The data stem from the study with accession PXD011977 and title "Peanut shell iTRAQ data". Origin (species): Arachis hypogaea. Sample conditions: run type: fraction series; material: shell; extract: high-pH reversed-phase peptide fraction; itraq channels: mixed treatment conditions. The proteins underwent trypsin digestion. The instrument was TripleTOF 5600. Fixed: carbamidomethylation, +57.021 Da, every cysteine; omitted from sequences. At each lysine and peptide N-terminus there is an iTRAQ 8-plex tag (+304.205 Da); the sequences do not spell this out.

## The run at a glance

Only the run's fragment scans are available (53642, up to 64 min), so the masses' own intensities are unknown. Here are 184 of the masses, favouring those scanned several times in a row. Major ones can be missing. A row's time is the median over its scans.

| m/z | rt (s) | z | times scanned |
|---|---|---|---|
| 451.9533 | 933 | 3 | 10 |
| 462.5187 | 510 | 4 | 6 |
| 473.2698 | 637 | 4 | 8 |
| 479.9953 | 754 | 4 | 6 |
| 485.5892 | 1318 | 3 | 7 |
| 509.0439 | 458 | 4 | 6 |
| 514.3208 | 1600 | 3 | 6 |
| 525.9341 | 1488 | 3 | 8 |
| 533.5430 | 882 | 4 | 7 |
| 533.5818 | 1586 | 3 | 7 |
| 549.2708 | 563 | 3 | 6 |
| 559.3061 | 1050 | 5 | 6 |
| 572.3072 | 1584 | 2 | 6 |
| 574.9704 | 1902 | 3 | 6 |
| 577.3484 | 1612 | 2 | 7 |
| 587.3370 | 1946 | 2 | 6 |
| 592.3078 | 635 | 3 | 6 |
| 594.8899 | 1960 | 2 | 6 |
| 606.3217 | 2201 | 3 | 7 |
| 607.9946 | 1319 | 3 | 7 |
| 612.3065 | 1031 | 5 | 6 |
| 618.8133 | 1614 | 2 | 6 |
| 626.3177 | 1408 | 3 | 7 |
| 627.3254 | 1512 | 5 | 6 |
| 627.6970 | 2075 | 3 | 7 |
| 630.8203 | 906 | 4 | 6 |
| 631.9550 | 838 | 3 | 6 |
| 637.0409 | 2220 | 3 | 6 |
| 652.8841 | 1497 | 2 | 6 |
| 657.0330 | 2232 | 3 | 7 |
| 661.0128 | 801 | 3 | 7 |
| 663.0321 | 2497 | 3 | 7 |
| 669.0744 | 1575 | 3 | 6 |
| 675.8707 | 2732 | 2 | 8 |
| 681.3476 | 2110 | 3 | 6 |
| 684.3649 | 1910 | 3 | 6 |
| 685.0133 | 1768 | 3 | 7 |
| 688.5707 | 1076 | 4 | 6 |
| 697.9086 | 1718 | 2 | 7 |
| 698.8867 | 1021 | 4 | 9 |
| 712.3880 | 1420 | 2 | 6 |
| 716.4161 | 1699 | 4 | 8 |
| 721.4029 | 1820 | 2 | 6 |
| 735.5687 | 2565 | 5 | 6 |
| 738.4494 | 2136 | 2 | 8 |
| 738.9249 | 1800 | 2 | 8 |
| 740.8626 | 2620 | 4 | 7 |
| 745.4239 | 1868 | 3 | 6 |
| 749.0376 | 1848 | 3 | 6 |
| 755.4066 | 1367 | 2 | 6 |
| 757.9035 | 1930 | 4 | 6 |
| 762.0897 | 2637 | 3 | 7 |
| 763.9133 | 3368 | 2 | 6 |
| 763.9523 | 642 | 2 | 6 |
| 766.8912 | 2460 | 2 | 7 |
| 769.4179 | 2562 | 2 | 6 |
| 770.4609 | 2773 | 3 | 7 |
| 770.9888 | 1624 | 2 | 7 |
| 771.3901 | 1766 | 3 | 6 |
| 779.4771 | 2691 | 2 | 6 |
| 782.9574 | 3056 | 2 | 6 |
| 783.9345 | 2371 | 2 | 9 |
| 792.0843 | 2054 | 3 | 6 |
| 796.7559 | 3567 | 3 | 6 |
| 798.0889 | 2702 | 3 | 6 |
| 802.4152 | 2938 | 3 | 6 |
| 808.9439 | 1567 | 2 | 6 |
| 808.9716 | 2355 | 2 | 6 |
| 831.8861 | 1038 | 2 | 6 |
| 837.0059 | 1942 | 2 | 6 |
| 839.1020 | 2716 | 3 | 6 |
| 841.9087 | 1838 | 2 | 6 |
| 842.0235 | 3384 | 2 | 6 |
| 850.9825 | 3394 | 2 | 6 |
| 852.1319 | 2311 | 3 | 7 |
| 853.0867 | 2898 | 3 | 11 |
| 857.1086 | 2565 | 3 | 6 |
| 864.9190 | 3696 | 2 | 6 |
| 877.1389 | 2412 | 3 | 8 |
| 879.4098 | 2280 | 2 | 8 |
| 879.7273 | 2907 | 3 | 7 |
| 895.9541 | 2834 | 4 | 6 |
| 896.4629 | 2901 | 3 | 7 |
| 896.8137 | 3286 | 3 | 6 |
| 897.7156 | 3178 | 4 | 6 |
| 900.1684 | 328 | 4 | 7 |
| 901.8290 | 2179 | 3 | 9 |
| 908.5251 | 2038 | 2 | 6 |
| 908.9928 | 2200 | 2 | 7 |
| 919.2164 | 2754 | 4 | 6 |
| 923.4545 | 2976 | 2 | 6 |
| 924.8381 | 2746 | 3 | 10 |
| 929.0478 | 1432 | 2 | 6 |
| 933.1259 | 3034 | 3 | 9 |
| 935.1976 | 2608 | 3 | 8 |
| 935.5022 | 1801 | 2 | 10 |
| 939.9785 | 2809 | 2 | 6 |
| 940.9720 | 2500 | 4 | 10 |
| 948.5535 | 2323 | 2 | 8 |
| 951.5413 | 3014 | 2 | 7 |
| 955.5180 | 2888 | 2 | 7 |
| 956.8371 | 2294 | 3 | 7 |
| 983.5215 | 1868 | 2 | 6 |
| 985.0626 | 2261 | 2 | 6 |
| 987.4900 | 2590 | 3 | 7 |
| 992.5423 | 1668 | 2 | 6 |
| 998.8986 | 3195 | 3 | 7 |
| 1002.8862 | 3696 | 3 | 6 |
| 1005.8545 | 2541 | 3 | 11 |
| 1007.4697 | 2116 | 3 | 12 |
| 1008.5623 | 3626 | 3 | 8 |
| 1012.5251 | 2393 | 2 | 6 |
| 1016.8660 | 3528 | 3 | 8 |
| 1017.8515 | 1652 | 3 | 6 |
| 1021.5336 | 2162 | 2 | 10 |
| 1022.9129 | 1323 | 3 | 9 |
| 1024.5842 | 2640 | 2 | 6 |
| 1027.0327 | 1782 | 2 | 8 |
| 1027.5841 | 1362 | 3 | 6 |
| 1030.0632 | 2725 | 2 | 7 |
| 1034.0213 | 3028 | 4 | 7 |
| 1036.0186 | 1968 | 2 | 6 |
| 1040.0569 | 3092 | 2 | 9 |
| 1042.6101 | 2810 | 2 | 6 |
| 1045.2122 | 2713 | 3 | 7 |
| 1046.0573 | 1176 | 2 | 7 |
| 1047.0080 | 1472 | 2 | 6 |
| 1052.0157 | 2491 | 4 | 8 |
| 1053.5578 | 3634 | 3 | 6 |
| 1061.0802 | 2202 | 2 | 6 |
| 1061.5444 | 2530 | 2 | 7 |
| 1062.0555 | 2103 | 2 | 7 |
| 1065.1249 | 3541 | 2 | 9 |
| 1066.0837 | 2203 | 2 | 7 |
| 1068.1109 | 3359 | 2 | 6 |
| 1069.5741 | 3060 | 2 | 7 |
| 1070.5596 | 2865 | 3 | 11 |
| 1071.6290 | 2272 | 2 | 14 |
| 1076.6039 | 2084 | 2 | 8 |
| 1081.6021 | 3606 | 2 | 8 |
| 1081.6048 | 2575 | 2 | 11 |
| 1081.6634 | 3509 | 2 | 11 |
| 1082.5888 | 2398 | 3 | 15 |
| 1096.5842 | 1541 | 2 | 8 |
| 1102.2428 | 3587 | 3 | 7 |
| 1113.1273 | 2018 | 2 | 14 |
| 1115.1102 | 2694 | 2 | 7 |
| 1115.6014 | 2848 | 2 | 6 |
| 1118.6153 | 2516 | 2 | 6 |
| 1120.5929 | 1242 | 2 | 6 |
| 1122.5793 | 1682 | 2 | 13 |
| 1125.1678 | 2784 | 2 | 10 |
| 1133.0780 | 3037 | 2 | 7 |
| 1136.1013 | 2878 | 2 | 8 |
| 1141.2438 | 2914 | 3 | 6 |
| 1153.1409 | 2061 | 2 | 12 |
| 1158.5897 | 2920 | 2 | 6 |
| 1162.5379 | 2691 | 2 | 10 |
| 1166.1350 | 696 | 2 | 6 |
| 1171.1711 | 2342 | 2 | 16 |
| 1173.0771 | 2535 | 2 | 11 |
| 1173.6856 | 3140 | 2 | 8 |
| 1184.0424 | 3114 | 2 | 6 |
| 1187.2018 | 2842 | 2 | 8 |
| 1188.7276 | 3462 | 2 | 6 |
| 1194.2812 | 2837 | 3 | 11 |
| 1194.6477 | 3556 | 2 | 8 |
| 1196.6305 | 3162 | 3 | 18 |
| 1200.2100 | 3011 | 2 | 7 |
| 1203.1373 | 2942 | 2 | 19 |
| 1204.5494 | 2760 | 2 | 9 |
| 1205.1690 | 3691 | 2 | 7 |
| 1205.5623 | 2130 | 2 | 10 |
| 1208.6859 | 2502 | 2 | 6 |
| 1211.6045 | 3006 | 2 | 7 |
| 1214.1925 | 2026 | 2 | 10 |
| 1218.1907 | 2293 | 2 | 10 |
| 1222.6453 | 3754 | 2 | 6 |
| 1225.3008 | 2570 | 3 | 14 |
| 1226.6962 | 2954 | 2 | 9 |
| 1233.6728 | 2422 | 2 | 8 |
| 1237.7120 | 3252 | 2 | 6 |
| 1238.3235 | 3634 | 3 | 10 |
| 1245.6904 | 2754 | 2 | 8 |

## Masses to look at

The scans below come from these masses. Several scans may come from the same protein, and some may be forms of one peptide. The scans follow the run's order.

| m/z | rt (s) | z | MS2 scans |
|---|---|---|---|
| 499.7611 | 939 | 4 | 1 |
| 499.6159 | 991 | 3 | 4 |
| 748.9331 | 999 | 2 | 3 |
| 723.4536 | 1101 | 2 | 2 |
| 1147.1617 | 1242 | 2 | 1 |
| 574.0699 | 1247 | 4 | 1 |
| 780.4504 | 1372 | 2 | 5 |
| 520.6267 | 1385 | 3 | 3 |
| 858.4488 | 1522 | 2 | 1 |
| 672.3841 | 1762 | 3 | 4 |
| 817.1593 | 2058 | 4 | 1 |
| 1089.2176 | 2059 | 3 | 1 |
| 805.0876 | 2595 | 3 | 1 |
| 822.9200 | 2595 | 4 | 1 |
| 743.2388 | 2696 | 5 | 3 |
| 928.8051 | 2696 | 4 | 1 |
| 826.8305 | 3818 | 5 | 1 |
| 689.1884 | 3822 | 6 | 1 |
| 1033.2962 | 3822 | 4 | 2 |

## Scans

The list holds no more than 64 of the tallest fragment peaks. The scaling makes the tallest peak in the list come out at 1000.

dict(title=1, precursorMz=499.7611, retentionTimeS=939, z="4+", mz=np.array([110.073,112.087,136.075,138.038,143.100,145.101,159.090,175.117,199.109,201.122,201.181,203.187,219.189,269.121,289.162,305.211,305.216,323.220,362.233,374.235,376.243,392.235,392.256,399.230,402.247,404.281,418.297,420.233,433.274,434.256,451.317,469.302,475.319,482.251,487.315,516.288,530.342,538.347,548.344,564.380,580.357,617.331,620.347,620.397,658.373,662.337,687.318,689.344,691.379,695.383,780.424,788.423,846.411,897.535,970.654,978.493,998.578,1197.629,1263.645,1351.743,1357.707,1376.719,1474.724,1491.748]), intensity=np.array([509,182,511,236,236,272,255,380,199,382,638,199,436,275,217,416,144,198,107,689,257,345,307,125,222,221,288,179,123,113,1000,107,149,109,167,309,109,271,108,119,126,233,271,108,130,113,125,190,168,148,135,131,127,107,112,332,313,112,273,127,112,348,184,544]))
Peptide: SLDIERPTYTNLNR [very high, 99%]
From: Tubulin alpha chain (Ahy_A07g033303, A0A445BU13)
Annotation: 1491.748 y12 | 136.075 Imm-Y | 305.211 whole tag | 175.117 y1 | 1376.719 y11 | 392.235 b1 | 978.493 y8 | 516.288 y4 | 1263.645 y10 | 620.347 b3 | 617.331 y5 | 402.247 y3 | 289.162 y2 | 1474.724 y12-NH3 | 112.087 Imm-R-NH3 | 487.315 b2-H2O | 399.230 IER internal

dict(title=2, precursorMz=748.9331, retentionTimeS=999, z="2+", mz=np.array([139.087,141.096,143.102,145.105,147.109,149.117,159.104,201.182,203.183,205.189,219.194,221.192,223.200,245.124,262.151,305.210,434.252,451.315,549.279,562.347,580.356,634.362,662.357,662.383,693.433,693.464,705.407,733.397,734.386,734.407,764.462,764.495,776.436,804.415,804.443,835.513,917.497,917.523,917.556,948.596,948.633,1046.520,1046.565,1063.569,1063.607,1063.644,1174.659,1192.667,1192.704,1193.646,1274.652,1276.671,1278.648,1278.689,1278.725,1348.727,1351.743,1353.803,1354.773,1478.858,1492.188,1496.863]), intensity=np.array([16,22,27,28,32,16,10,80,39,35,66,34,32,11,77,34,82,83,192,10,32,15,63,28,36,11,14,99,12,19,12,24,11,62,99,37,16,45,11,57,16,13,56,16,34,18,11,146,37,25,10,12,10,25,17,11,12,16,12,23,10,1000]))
Peptide: EDLAALEK [very high, 99%]
From: Tubulin alpha chain (Ahy_A07g033303, A0A445BU13)
Annotation: 1496.863 precursor | 549.279 b2 | 733.397 b4 | 804.443 b5 | 451.315 y1 | 434.252 b1 | 662.357 b3 | 948.596 y6 | 1046.565 b7 | 917.523 b6 | 835.513 y5 | 693.433 y3 | 305.210 whole tag | 580.356 y2 | 764.495 y4 | 1063.644 y7 | 634.362 a3 | 705.407 a4 | 776.436 a5 | 562.347 y2-H2O

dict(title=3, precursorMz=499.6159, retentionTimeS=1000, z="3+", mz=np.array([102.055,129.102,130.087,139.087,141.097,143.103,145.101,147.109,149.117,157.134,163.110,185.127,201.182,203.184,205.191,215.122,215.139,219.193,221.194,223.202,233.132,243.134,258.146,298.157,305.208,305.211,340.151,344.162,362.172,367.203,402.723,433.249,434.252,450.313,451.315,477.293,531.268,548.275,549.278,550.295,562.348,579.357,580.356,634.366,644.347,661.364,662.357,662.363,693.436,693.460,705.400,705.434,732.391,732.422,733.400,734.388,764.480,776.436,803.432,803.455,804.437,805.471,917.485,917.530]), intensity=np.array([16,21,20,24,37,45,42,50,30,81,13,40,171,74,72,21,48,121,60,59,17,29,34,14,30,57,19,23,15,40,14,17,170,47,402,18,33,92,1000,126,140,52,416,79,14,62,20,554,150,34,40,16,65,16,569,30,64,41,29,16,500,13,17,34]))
Same neutral mass as scan 2, in a different charge state and at about the same time. The peaks in common include that scan's b3, b4, b5, b6, y1, y2, y3 and y4.
Peptide: EDLAALEK [very high, 99%]
From: Tubulin alpha chain (Ahy_A07g033303, A0A445BU13)
Annotation: 549.278 b2 | 733.400 b4 | 662.363 b3 | 804.437 b5 | 580.356 y2 | 451.315 y1 | 434.252 b1 | 693.436 y3 | 562.348 y2-H2O | 157.134 LA-CO internal | 634.366 a3 | 764.480 y4 | 305.211 whole tag | 215.139 LE-CO internal | 776.436 a5 | 705.400 a4 | 185.127 LA internal | 917.530 b6 | 531.268 b2-H2O | 243.134 LE internal | 102.055 Imm-E | 644.347 b3-H2O

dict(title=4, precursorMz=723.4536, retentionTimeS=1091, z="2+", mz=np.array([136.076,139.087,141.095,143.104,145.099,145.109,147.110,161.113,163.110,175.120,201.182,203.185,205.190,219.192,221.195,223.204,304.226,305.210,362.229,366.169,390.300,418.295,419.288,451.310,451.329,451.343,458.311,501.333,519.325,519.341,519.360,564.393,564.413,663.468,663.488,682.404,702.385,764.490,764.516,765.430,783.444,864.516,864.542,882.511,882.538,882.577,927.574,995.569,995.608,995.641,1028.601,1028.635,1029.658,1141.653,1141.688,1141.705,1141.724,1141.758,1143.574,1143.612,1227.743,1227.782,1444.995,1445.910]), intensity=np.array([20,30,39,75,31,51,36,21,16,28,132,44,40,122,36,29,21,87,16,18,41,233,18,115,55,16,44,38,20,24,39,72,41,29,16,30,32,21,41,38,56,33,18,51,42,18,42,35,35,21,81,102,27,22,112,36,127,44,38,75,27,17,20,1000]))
Peptide: ITYTVIK [very high, 99%]
From: V-type proton ATPase catalytic subunit A (Ahy_A04g021649, A0A445DLJ6)
Annotation: 1445.910 precursor | 418.295 b1 | 451.310 y1 | 1028.635 y6 | 305.210 whole tag | 564.393 y2 | 783.444 b4 | 882.511 b5 | 927.574 y5 | 390.300 a1 | 764.516 y4 | 765.430 b4-H2O | 501.333 b2-H2O | 995.608 b6 | 864.516 b5-H2O | 682.404 b3 | 663.468 y3 | 519.341 b2 | 136.076 Imm-Y

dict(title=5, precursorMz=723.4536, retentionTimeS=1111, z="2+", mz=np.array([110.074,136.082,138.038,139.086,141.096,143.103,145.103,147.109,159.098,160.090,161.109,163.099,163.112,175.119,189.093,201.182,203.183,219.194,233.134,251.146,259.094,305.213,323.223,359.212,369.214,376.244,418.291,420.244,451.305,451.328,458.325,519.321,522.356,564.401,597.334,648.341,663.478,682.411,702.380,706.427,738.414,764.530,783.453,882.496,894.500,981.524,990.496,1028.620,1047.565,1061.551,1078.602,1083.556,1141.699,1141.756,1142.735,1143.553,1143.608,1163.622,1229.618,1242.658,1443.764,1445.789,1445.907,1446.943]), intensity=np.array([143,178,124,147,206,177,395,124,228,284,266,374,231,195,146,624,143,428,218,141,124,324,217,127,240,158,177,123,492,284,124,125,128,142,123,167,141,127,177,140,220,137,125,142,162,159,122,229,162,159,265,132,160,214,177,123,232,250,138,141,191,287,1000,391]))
The same precursor as scan 4 and at about the same time. Shared peaks include that scan's b1, b3, b4, y2, y3, y4 and y6.
Peptide: ITYTVIK [high, 90%]
From: V-type proton ATPase catalytic subunit A (Ahy_A04g021649, A0A445DLJ6)
Annotation: 1445.907 precursor | 305.213 whole tag | 1028.620 y6 | 418.291 b1 | 564.401 y2 | 663.478 y3 | 764.530 y4 | 682.411 b3 | 783.453 b4

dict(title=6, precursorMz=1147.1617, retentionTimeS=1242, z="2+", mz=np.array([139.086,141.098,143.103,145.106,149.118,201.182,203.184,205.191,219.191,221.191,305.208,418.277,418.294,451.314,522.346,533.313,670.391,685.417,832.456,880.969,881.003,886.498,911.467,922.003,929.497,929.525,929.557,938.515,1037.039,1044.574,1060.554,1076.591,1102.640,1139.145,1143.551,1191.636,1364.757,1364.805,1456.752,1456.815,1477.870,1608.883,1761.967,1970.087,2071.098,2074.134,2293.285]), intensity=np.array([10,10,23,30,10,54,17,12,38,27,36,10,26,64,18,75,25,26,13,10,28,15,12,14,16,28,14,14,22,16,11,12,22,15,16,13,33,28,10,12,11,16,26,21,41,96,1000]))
Peptide: IDHKFDLMYAK [very high, 99%]
From: Tubulin alpha chain (Ahy_A07g033303, A0A445BU13)
Annotation: 451.314 y1 | 1364.757 b6 | 881.003 y9++ | 418.294 b1 | 685.417 y3 | 670.391 b3 | 522.346 y2 | 1608.883 b8 | 929.497 y10-H2O++ | 1044.574 y6 | 886.498 b9++ | 929.557 y5 | 938.515 y10++ | 922.003 b10++ | 1191.636 y7 | 1477.870 b7

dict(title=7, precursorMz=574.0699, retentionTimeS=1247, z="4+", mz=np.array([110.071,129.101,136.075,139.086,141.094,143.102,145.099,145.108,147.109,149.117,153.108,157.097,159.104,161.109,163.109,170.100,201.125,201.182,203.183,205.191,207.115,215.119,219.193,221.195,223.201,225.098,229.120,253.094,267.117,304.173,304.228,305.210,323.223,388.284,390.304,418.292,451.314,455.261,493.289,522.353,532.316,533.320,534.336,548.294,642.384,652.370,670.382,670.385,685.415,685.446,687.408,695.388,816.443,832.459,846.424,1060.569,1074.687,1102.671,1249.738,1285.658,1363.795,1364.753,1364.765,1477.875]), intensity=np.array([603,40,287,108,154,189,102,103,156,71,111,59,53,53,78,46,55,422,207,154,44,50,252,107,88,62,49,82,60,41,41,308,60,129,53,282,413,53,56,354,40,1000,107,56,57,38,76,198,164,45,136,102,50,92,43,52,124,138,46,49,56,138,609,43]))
The same neutral mass as scan 6, at another charge and at about the same time. The peaks in common include that scan's b1, b3, b6, b7, y1, y2 and y3.
Peptide: IDHKFDLMYAK [very high, 99%]
From: Tubulin alpha chain (Ahy_A07g033303, A0A445BU13)
Annotation: 533.320 b2 | 1364.765 b6 | 110.071 Imm-H | 451.314 y1 | 522.353 y2 | 305.210 whole tag | 136.075 Imm-Y | 418.292 b1 | 685.415 y3 | 1102.671 b4 | 1074.687 a4 | 832.459 DHKF internal | 670.382 b3 | 642.384 a3 | 493.289 b7+++ | 390.304 a1 | 816.443 y4 | 1249.738 b5 | 1477.875 b7 | 652.370 b3-H2O

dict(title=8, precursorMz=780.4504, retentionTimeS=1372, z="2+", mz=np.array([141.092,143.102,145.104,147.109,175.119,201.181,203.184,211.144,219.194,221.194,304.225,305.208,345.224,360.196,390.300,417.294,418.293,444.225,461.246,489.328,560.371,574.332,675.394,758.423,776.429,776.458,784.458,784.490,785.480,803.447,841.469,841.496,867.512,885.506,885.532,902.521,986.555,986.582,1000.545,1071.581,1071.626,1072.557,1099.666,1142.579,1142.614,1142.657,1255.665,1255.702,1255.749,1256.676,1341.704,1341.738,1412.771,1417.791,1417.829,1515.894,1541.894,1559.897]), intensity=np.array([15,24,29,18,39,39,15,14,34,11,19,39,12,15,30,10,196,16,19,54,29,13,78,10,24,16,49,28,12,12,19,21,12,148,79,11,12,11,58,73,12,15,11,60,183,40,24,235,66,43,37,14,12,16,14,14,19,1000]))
Peptide: LAADTPLLTGQR [very high, 99%]
From: V-type proton ATPase catalytic subunit A (Ahy_A04g021649, A0A445DLJ6)
Annotation: 1559.897 precursor | 418.293 b1 | 1142.614 y11 | 885.506 y8 | 675.394 b4 | 1071.581 y10 | 1000.545 y9 | 489.328 b2 | 784.458 y7 | 175.119 y1 | 390.300 a1 | 560.371 b3 | 461.246 y4 | 776.458 b5 | 444.225 y4-NH3 | 360.196 y3 | 574.332 y5 | 867.512 y8-H2O | 986.582 b7 | 1099.666 b8 | 758.423 b5-H2O

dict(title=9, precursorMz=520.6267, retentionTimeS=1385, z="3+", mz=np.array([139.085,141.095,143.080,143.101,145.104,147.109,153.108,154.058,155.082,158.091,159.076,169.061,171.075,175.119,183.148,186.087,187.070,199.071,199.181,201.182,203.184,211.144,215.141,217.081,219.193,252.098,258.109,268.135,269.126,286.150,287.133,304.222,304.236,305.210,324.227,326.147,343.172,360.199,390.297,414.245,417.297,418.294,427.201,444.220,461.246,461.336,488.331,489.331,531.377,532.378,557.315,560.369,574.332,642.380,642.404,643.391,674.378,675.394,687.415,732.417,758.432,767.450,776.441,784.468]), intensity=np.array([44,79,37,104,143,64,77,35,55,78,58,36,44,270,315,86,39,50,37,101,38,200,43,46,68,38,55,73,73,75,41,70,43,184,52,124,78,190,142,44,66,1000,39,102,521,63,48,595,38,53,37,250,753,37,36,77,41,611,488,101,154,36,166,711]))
Same neutral mass as scan 8, at another charge and at about the same time. The peaks in common include scan 8's b3, b4, b5, y1, y3, y4, y5 and y7.
Peptide: LAADTPLLTGQR [very high, 99%]
From: V-type proton ATPase catalytic subunit A (Ahy_A04g021649, A0A445DLJ6)
Annotation: 418.294 b1 | 574.332 y5 | 784.468 y7 | 675.394 b4 | 489.331 b2 | 461.246 y4 | 687.415 y6 | 183.148 PL-CO internal | 175.119 y1 | 560.369 b3 | 211.144 PL internal | 360.199 y3 | 305.210 whole tag | 776.441 b5 | 758.432 b5-H2O | 390.297 a1 | 444.220 y4-NH3 | 186.087 GQ internal | 158.091 y1-NH3 | 343.172 y3-NH3 | 286.150 y2-NH3 | 269.126 TGQ-H2O internal | 461.336 a2 | 159.076 TG internal | 258.109 AAD internal | 532.378 a3 | 324.227 PLL internal | 199.071 DT-H2O internal | 217.081 DT internal | 287.133 TGQ internal | 187.070 AD internal | 143.080 AA internal | 767.450 y7-NH3

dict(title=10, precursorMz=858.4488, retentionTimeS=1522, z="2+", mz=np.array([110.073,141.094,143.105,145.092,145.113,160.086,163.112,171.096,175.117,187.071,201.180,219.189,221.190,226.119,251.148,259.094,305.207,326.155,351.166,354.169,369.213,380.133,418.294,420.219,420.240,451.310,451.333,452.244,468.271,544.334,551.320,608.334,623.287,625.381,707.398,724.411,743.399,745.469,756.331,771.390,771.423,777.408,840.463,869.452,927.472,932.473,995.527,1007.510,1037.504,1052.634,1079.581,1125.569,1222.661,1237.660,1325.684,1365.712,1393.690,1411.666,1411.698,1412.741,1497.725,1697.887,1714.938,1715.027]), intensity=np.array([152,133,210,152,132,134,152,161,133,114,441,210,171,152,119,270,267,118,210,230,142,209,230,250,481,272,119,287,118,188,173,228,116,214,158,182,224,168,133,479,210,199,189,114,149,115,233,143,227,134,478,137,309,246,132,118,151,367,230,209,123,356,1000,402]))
Peptide: M[Oxidation]VGYPQQLQFGQ [high, 90%]
From: AIG1-type G domain-containing protein (Ahy_B02g059432, A0A445AGV1)
Annotation: 771.390 b4 | 452.244 b1 | 1237.660 b8 | 608.334 b3 | 351.166 y3 | 551.320 b2 | 707.398 b4-CH4SO | 1365.712 b9 | 187.071 y2-NH3

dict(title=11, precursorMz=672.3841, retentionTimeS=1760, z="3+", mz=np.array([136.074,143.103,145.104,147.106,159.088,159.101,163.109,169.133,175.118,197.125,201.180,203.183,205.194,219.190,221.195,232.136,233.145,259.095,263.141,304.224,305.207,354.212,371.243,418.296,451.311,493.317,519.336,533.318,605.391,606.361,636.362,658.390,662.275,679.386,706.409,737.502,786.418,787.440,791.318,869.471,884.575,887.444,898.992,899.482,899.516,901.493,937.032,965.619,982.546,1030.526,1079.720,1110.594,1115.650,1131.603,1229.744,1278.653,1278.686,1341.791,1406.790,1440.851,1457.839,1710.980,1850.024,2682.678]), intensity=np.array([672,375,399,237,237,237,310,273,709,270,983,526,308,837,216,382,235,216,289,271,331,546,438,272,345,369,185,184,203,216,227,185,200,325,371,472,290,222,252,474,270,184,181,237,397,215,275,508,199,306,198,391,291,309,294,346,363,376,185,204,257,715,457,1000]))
Peptide: KFTMLQTWPVR [very high, 99%]
From: V-type proton ATPase catalytic subunit A (Ahy_A04g021649, A0A445DLJ6)
Annotation: 175.118 y1 | 354.212 y3-NH3 | 737.502 b1 | 371.243 y3 | 899.516 y7 | 493.317 b3++ | 1278.653 y10 | 1131.603 y9 | 1030.526 y8 | 1229.744 b5 | 786.418 y6 | 884.575 b2 | 159.088 Imm-W | 606.361 b5-H2O++ | 1440.851 b7-H2O

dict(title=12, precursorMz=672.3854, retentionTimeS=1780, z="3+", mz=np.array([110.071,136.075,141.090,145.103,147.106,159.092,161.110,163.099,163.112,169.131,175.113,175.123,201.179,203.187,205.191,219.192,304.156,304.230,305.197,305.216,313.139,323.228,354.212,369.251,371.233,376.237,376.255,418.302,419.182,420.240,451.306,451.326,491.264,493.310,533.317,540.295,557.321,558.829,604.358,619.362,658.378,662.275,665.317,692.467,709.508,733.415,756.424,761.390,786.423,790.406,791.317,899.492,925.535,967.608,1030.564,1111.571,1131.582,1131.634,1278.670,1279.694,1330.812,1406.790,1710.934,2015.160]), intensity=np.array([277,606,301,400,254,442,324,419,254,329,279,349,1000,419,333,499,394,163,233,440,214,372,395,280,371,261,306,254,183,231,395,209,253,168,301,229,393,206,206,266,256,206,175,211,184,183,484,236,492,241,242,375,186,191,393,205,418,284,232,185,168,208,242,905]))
Same precursor as scan 11 and at about the same time. Recurring here: that scan's b3++, y3, y6, y9 and y10.
Peptide: KFTMLQTWPVR [very high, 99%]
From: V-type proton ATPase catalytic subunit A (Ahy_A04g021649, A0A445DLJ6)
Annotation: 2015.160 precursor | 786.423 y6 | 159.092 Imm-W | 1131.582 y9 | 354.212 y3-NH3 | 1030.564 y8 | 557.321 y4 | 899.492 y7 | 371.233 y3 | 369.251 b1++ | 658.378 y5 | 1278.670 y10 | 540.295 y4-NH3 | 558.829 b4++ | 967.608 b3-H2O | 709.508 a1 | 493.310 b3++

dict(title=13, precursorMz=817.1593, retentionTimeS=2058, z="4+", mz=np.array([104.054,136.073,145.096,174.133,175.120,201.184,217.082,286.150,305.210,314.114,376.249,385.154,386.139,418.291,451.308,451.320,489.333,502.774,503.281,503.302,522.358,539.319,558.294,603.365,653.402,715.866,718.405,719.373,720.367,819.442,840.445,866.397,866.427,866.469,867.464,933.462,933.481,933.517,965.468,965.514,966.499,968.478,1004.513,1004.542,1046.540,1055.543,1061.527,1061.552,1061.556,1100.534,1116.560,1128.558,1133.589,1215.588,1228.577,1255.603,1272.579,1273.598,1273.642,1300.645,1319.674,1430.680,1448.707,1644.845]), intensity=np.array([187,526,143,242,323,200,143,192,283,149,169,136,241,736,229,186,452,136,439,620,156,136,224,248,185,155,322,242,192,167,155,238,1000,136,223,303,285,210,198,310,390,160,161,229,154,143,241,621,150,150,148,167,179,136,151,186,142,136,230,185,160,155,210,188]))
Peptide: AYHEQLSVSEITNSAFEPSSMMAK [high, 85%]; other [very low, 15%]
From: a variant or close relative of Tubulin alpha chain (Ahy_A07g033303, A0A445BU13)
Annotation: 136.073 Imm-Y | 933.481 b5 | 305.210 whole tag | 558.294 b7-H2O++ | 1448.707 b10 | 965.468 y15-NH3++ | 1644.845 b12-H2O | 104.054 Imm-M | 451.320 y1 | 653.402 y3 | 1133.589 b7 | 376.249 b1 | 1319.674 b9 | 522.358 y2 | 715.866 b10-H2O++ | 1046.540 b6 | 1116.560 b7-NH3 | 1055.543 y7 | 539.319 b2

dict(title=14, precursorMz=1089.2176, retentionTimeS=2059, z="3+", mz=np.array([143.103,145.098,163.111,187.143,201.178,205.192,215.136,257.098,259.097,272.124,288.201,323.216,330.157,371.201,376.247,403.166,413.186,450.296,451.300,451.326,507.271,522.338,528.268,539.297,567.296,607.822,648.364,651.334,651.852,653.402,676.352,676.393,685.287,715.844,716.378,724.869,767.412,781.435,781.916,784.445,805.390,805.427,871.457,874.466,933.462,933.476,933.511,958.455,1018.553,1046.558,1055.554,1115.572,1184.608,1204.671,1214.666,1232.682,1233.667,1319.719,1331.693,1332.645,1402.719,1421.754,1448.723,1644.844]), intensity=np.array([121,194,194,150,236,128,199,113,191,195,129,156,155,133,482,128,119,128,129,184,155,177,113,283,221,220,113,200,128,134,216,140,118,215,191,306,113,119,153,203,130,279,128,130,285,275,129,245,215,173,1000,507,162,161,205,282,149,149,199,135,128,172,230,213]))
Same neutral mass as scan 13, in a different charge state and at about the same time. The peaks in common include that scan's b1, b5, b6, b10, y1, y3 and y7.
Peptide: AYHEQLSVSEITNSAFEPSSMMAK [very high, 99%]
From: a variant or close relative of Tubulin alpha chain (Ahy_A07g033303, A0A445BU13)
Annotation: 1055.554 y7 | 1115.572 b7-H2O | 376.247 b1 | 724.869 b10++ | 1232.682 b8 | 805.427 b4 | 933.476 b5 | 1448.723 b10 | 567.296 b7++ | 607.822 b8-H2O++ | 1644.844 b12-H2O | 1214.666 b8-H2O | 784.445 y4 | 651.334 b9-H2O++ | 272.124 PSS internal | 451.326 y1 | 1046.558 b6 | 1184.608 y8 | 1204.671 a8 | 653.402 y3 | 403.166 PSSM internal | 871.457 y5 | 1402.719 y10 | 767.412 y4-NH3

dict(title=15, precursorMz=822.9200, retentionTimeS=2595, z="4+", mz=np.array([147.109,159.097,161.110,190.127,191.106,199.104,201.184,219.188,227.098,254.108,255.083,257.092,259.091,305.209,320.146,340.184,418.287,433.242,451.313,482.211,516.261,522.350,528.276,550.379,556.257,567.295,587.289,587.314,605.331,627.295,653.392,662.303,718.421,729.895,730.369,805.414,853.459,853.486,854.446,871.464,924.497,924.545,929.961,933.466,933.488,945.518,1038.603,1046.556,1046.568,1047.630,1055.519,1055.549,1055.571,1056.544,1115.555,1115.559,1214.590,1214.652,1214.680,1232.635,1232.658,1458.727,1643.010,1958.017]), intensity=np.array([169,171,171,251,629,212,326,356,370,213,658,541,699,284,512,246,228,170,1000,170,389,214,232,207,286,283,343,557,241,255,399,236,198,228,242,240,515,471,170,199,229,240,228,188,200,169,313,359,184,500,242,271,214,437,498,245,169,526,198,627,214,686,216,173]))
Peptide: AYHEQLSVPEITN[Deamidated]AVFEPSSMMAK [low, 55%]; AYHEQLSVPEITNAVFEPSSMMAK isolated at M+1 [very low, 20%]; other [very low, 25%]
From: a variant or close relative of Tubulin alpha chain (Ahy_A07g033303, A0A445BU13), if the peptide is right
Annotation (first sequence): 451.313 y1 | 1458.727 b10 | 1214.652 b8-H2O | 853.459 y5-H2O | 653.392 y3 | 1046.556 b6 | 556.257 PEITN[Deamidated] internal | 305.209 whole tag | 567.295 b7++ | 1055.549 y7 | 627.295 PEITN[Deamidated]A internal | 340.184 PEI internal | 1115.559 b7-H2O | 805.414 b4 | 528.276 y7++ | 929.961 b14++ | 1232.658 b8 | 522.350 y2 | 871.464 y5 | 933.466 b5 | 1958.017 b15 | 854.446 y5-NH3

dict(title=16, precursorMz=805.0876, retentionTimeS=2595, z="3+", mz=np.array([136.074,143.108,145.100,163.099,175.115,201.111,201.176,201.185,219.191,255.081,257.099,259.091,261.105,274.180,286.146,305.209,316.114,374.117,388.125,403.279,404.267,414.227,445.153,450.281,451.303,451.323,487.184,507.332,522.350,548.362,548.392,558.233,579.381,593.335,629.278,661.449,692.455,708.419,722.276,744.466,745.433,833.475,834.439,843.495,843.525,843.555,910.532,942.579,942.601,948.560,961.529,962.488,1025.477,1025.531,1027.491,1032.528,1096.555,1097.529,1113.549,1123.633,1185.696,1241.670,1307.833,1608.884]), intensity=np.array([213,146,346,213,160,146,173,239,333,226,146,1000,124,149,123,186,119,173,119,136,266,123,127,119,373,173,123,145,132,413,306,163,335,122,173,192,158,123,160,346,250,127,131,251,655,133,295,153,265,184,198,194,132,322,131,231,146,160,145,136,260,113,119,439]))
Peptide: VSGPVVVADGMAGAAM[Oxidation]YELVR isolated at M+1 [moderate, 80%]; other [very low, 20%]
From: V-type proton ATPase catalytic subunit A (Ahy_A04g021649, A0A445DLJ6), if the peptide is right
Annotation: 843.525 b6 | 744.466 b5 | 1025.531 y9 | 942.601 b7 | 1185.696 b10 | 136.074 Imm-Y | 1096.555 y10

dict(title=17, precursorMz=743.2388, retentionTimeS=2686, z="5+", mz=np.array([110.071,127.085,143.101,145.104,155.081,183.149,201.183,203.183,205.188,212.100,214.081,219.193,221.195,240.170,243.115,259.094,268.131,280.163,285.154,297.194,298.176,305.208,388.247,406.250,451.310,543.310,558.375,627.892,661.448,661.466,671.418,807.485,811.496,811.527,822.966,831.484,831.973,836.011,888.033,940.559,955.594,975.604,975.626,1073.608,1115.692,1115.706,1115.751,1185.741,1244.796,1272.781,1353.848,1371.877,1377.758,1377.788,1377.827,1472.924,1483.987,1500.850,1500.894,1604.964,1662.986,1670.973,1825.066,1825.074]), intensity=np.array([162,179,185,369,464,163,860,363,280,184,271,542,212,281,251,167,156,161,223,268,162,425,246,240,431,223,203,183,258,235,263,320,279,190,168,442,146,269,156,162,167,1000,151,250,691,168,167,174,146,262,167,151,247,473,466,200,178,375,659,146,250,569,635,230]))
Peptide: THKPLSVELGPGILGNIFDGIQRPLK [very high, 99%]
From: V-type proton ATPase catalytic subunit A (Ahy_A04g021649, A0A445DLJ6)
Annotation: 1500.894 b8 | 1670.973 b10 | 1377.827 y9 | 831.484 y12++ | 451.310 y1 | 807.485 b9++ | 836.011 b10++ | 1272.781 b6 | 661.448 y3 | 1825.074 b12 | 285.154 LGN internal | 543.310 b2 | 627.892 b6-H2O++ | 1185.741 b5 | 822.966 y12-NH3++ | 1115.706 y7 | 1353.848 b7-H2O | 110.071 Imm-H | 298.176 PLS internal | 280.163 PLS-H2O internal | 888.033 y13++ | 1371.877 b7 | 975.626 b3 | 1244.796 a6 | 1604.964 y11

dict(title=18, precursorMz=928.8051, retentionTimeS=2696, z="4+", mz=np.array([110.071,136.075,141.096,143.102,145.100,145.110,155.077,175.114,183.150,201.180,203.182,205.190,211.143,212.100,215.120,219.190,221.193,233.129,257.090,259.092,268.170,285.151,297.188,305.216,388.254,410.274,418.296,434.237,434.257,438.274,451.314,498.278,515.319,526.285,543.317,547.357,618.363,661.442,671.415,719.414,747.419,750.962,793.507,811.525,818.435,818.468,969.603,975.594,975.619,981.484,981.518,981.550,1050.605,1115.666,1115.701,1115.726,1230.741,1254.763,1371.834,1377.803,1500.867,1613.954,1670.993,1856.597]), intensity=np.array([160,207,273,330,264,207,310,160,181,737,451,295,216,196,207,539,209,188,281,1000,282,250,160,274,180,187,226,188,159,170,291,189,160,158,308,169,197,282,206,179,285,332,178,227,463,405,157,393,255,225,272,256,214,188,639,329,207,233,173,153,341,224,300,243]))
Same neutral mass as scan 17, at another charge and at about the same time. The peaks in common include scan 17's b2, b3, b8, b10, y1, y3, y7 and y9.
Peptide: THKPLSVELGPGILGNIFDGIQRPLK [high, 90%]
From: V-type proton ATPase catalytic subunit A (Ahy_A04g021649, A0A445DLJ6)
Annotation: 1500.867 b8 | 750.962 b8++ | 1115.726 y7 | 543.317 b2 | 1670.993 b10 | 451.314 y1 | 661.442 y3 | 975.619 b3 | 285.151 LGN internal | 1856.597 precursor++ | 1254.763 b6-H2O | 1613.954 b9 | 1230.741 y8 | 212.100 GPG internal | 1371.834 b7 | 110.071 Imm-H | 515.319 a2 | 526.285 PLSVE internal | 969.603 b13++ | 1377.803 y9

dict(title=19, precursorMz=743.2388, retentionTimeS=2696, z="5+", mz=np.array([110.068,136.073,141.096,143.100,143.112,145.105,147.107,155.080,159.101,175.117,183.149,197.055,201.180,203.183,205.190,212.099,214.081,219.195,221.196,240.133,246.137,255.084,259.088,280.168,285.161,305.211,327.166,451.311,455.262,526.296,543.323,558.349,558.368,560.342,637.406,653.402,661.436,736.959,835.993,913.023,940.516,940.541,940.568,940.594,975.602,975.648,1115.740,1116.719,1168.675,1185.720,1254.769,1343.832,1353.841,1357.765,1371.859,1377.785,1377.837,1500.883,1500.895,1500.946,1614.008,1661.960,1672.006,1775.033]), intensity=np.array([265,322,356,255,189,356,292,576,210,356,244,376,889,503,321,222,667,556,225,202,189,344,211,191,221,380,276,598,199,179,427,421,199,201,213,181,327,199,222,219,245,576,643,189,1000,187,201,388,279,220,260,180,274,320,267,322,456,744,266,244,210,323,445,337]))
The same precursor as scan 17 and at about the same time. Recurring here: that scan's b2, b7, b8, b10++, y1 and y9.
Peptide: THKPLSVELGPGILGNIFDGIQRPLK [high, 90%]
From: V-type proton ATPase catalytic subunit A (Ahy_A04g021649, A0A445DLJ6)
Annotation: 975.602 b3 | 451.311 y1 | 1377.837 y9 | 543.323 b2 | 305.211 whole tag | 1775.033 y13 | 1661.960 y12 | 1353.841 b7-H2O | 1371.859 b7 | 1500.895 b8 | 110.068 Imm-H | 1254.769 b6-H2O | 835.993 b10++ | 1614.008 b9 | 1115.740 y7 | 558.368 y7++ | 736.959 y10-H2O++

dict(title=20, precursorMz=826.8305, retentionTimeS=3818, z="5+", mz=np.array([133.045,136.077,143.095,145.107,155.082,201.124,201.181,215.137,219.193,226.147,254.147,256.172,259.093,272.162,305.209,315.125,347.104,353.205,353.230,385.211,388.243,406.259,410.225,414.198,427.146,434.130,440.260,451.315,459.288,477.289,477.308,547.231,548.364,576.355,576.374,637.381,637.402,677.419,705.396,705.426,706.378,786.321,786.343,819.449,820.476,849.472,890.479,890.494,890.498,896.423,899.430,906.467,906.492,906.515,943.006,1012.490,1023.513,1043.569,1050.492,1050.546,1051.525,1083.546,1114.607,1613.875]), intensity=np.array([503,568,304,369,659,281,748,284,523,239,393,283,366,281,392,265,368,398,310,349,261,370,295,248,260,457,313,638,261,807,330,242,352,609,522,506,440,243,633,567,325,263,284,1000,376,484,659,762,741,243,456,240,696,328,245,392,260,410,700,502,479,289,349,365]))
Peptide: TAVENACPGVVSCADILALAAEISSVLAHGPDWK [high, 90%]
From: Peroxidase (Ahy_A04g020861, A0A445DIQ5)
Annotation: 819.449 b5 | 477.289 b2 | 890.494 b6 | 906.492 y5 | 451.315 y1 | 705.396 b4 | 576.374 b3 | 849.472 y4 | 434.130 SCAD internal | 637.402 y2 | 1043.569 y6 | 254.147 PGV internal | 406.259 b1 | 1613.875 y12 | 548.364 a3 | 1114.607 y7 | 459.288 b2-H2O | 414.198 AVEN internal | 943.006 y15++

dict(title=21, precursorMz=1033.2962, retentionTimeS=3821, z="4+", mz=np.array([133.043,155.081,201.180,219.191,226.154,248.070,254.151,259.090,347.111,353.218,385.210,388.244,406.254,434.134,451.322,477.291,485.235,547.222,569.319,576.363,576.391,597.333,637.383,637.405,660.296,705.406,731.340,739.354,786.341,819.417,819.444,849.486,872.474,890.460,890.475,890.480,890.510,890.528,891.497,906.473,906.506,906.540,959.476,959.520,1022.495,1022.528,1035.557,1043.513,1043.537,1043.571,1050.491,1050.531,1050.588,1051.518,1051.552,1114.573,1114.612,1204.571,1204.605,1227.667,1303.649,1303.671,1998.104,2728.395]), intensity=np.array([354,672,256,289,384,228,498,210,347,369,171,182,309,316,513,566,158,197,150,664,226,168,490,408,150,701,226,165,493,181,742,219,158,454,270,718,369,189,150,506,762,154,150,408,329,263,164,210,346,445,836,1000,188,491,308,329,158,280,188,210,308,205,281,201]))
Same neutral mass as scan 20, in a different charge state and at about the same time. The peaks in common include that scan's b5, b6, y1, y2, y4, y5, y6 and y7.
Peptide: TAVENACPGVVSCADILALAAEISSVLAHGPDWK [very high, 99%]
From: Peroxidase (Ahy_A04g020861, A0A445DIQ5)
Annotation: 1050.531 b7 | 906.506 y5 | 819.444 b5 | 890.480 b6 | 705.406 b4 | 576.363 b3 | 477.291 b2 | 451.322 y1 | 254.151 PGV internal | 1043.571 y6 | 637.405 y2 | 353.218 PGVV internal | 133.043 Imm-C(cam) | 434.134 SCAD internal | 406.254 b1 | 1998.104 y16 | 1022.528 a7 | 849.486 y4 | 1227.667 y8 | 1303.671 b10 | 2728.395 y23 | 1204.605 b9 | 385.210 LAAE internal | 872.474 b6-H2O | 1114.612 y7

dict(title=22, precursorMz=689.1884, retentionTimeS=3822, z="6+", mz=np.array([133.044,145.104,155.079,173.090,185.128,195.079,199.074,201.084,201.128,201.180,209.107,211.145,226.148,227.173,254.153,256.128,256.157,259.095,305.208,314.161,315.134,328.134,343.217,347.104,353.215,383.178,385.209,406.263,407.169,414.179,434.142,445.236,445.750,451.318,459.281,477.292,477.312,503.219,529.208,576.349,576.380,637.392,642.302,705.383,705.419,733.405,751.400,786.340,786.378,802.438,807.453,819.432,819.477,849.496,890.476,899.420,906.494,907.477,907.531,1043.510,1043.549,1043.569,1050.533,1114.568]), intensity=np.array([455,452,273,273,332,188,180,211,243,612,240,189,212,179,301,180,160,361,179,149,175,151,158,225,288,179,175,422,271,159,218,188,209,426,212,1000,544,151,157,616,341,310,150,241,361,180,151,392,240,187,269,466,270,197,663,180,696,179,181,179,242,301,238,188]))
Same neutral mass as scan 20, in a different charge state and at about the same time. The peaks in common include that scan's b1, b2, b5, b6, y1, y2, y5 and y6.
Peptide: TAVENACPGVVSCADILALAAEISSVLAHGPDWK [high, 90%]
From: Peroxidase (Ahy_A04g020861, A0A445DIQ5)
Annotation: 477.292 b2 | 906.494 y5 | 890.476 b6 | 819.432 b5 | 133.044 Imm-C(cam) | 451.318 y1 | 406.263 b1 | 705.419 b4 | 637.392 y2 | 353.215 PGVV internal | 807.453 y12++ | 1043.549 y6 | 1050.533 b7 | 459.281 b2-H2O | 1114.568 y7 | 445.236 y5-NH3++ | 802.438 b5-NH3 | 907.477 y14++ | 385.209 LAAE internal | 414.179 CPGV internal

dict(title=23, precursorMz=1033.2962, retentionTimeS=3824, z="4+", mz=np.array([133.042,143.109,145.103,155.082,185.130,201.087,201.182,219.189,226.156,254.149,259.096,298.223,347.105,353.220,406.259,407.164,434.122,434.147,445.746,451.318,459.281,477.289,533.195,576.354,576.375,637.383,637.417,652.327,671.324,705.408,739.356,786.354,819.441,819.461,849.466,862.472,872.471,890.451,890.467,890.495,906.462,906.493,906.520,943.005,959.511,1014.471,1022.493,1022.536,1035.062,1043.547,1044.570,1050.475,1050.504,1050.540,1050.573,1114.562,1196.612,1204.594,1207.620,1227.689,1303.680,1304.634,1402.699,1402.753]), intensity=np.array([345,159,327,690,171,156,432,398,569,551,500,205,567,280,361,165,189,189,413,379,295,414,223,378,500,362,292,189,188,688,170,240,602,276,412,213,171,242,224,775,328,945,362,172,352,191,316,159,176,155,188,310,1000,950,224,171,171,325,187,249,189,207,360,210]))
The same precursor as scan 21 and at about the same time. The peaks in common include that scan's b6, b9, b10, y1, y4, y5, y6 and y8.
Peptide: TAVENACPGVVSCADILALAAEISSVLAHGPDWK [very high, 99%]
From: Peroxidase (Ahy_A04g020861, A0A445DIQ5)
Annotation: 1050.504 b7 | 906.493 y5 | 890.495 b6 | 705.408 b4 | 254.149 PGV internal | 576.375 b3 | 477.289 b2 | 849.466 y4 | 451.318 y1 | 406.259 b1 | 133.042 Imm-C(cam) | 1204.594 b9 | 459.281 b2-H2O | 353.220 PGVV internal | 819.461 b5 | 1227.689 y8 | 1402.753 b11 | 1303.680 b10 | 1035.062 y17++ | 943.005 y15++ | 872.471 b6-H2O | 407.164 HGPD internal | 1043.547 y6

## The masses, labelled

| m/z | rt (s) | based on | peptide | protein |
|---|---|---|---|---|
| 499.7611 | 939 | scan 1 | SLDIERPTYTNLNR | Tubulin alpha chain (A0A445BU13) |
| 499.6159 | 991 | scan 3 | EDLAALEK | Tubulin alpha chain (A0A445BU13) |
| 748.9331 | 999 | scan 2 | EDLAALEK | Tubulin alpha chain (A0A445BU13) |
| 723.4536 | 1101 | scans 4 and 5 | ITYTVIK | V-type proton ATPase catalytic subunit A (A0A445DLJ6) |
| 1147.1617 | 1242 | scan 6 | IDHKFDLMYAK | Tubulin alpha chain (A0A445BU13) |
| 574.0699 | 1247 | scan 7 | IDHKFDLMYAK | Tubulin alpha chain (A0A445BU13) |
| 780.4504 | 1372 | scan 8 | LAADTPLLTGQR | V-type proton ATPase catalytic subunit A (A0A445DLJ6) |
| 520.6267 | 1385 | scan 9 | LAADTPLLTGQR | V-type proton ATPase catalytic subunit A (A0A445DLJ6) |
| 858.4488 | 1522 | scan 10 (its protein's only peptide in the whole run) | M[Oxidation]VGYPQQLQFGQ | AIG1-type G domain-containing protein (A0A445AGV1) (rests on one peptide) |
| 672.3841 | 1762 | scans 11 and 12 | KFTMLQTWPVR | V-type proton ATPase catalytic subunit A (A0A445DLJ6) |
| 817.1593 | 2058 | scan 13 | AYHEQLSVSEITNSAFEPSSMMAK | a variant or close relative of Tubulin alpha chain (A0A445BU13) |
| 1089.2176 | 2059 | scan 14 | AYHEQLSVSEITNSAFEPSSMMAK | a variant or close relative of Tubulin alpha chain (A0A445BU13) |
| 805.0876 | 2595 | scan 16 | VSGPVVVADGMAGAAM[Oxidation]YELVR isolated at M+1 (uncertain) | V-type proton ATPase catalytic subunit A (A0A445DLJ6), if the peptide is right |
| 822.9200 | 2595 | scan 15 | AYHEQLSVPEITN[Deamidated]AVFEPSSMMAK (uncertain) | a variant or close relative of Tubulin alpha chain (A0A445BU13), if the peptide is right |
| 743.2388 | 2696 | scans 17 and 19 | THKPLSVELGPGILGNIFDGIQRPLK | V-type proton ATPase catalytic subunit A (A0A445DLJ6) |
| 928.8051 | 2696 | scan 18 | THKPLSVELGPGILGNIFDGIQRPLK | V-type proton ATPase catalytic subunit A (A0A445DLJ6) |
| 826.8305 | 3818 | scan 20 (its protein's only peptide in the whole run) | TAVENACPGVVSCADILALAAEISSVLAHGPDWK | Peroxidase (A0A445DIQ5) (rests on one peptide) |
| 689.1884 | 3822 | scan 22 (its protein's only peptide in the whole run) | TAVENACPGVVSCADILALAAEISSVLAHGPDWK | Peroxidase (A0A445DIQ5) (rests on one peptide) |
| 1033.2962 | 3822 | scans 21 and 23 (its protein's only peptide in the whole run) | TAVENACPGVVSCADILALAAEISSVLAHGPDWK | Peroxidase (A0A445DIQ5) (rests on one peptide) |

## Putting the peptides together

- Scans 1, 2, 3, 6, 7, 13 and 14: 4 peptides of Tubulin alpha chain (Ahy_A07g033303, A0A445BU13) or of its close relatives. Scan 15 may belong here too.
- Scans 4, 5, 8, 9, 11, 12, 17, 18 and 19: 4 peptides of V-type proton ATPase catalytic subunit A (Ahy_A04g021649, A0A445DLJ6). These scans cover residues 169-194, 288-298, 307-318 and 653-659 of its 707 residues. Scan 16 may belong here too.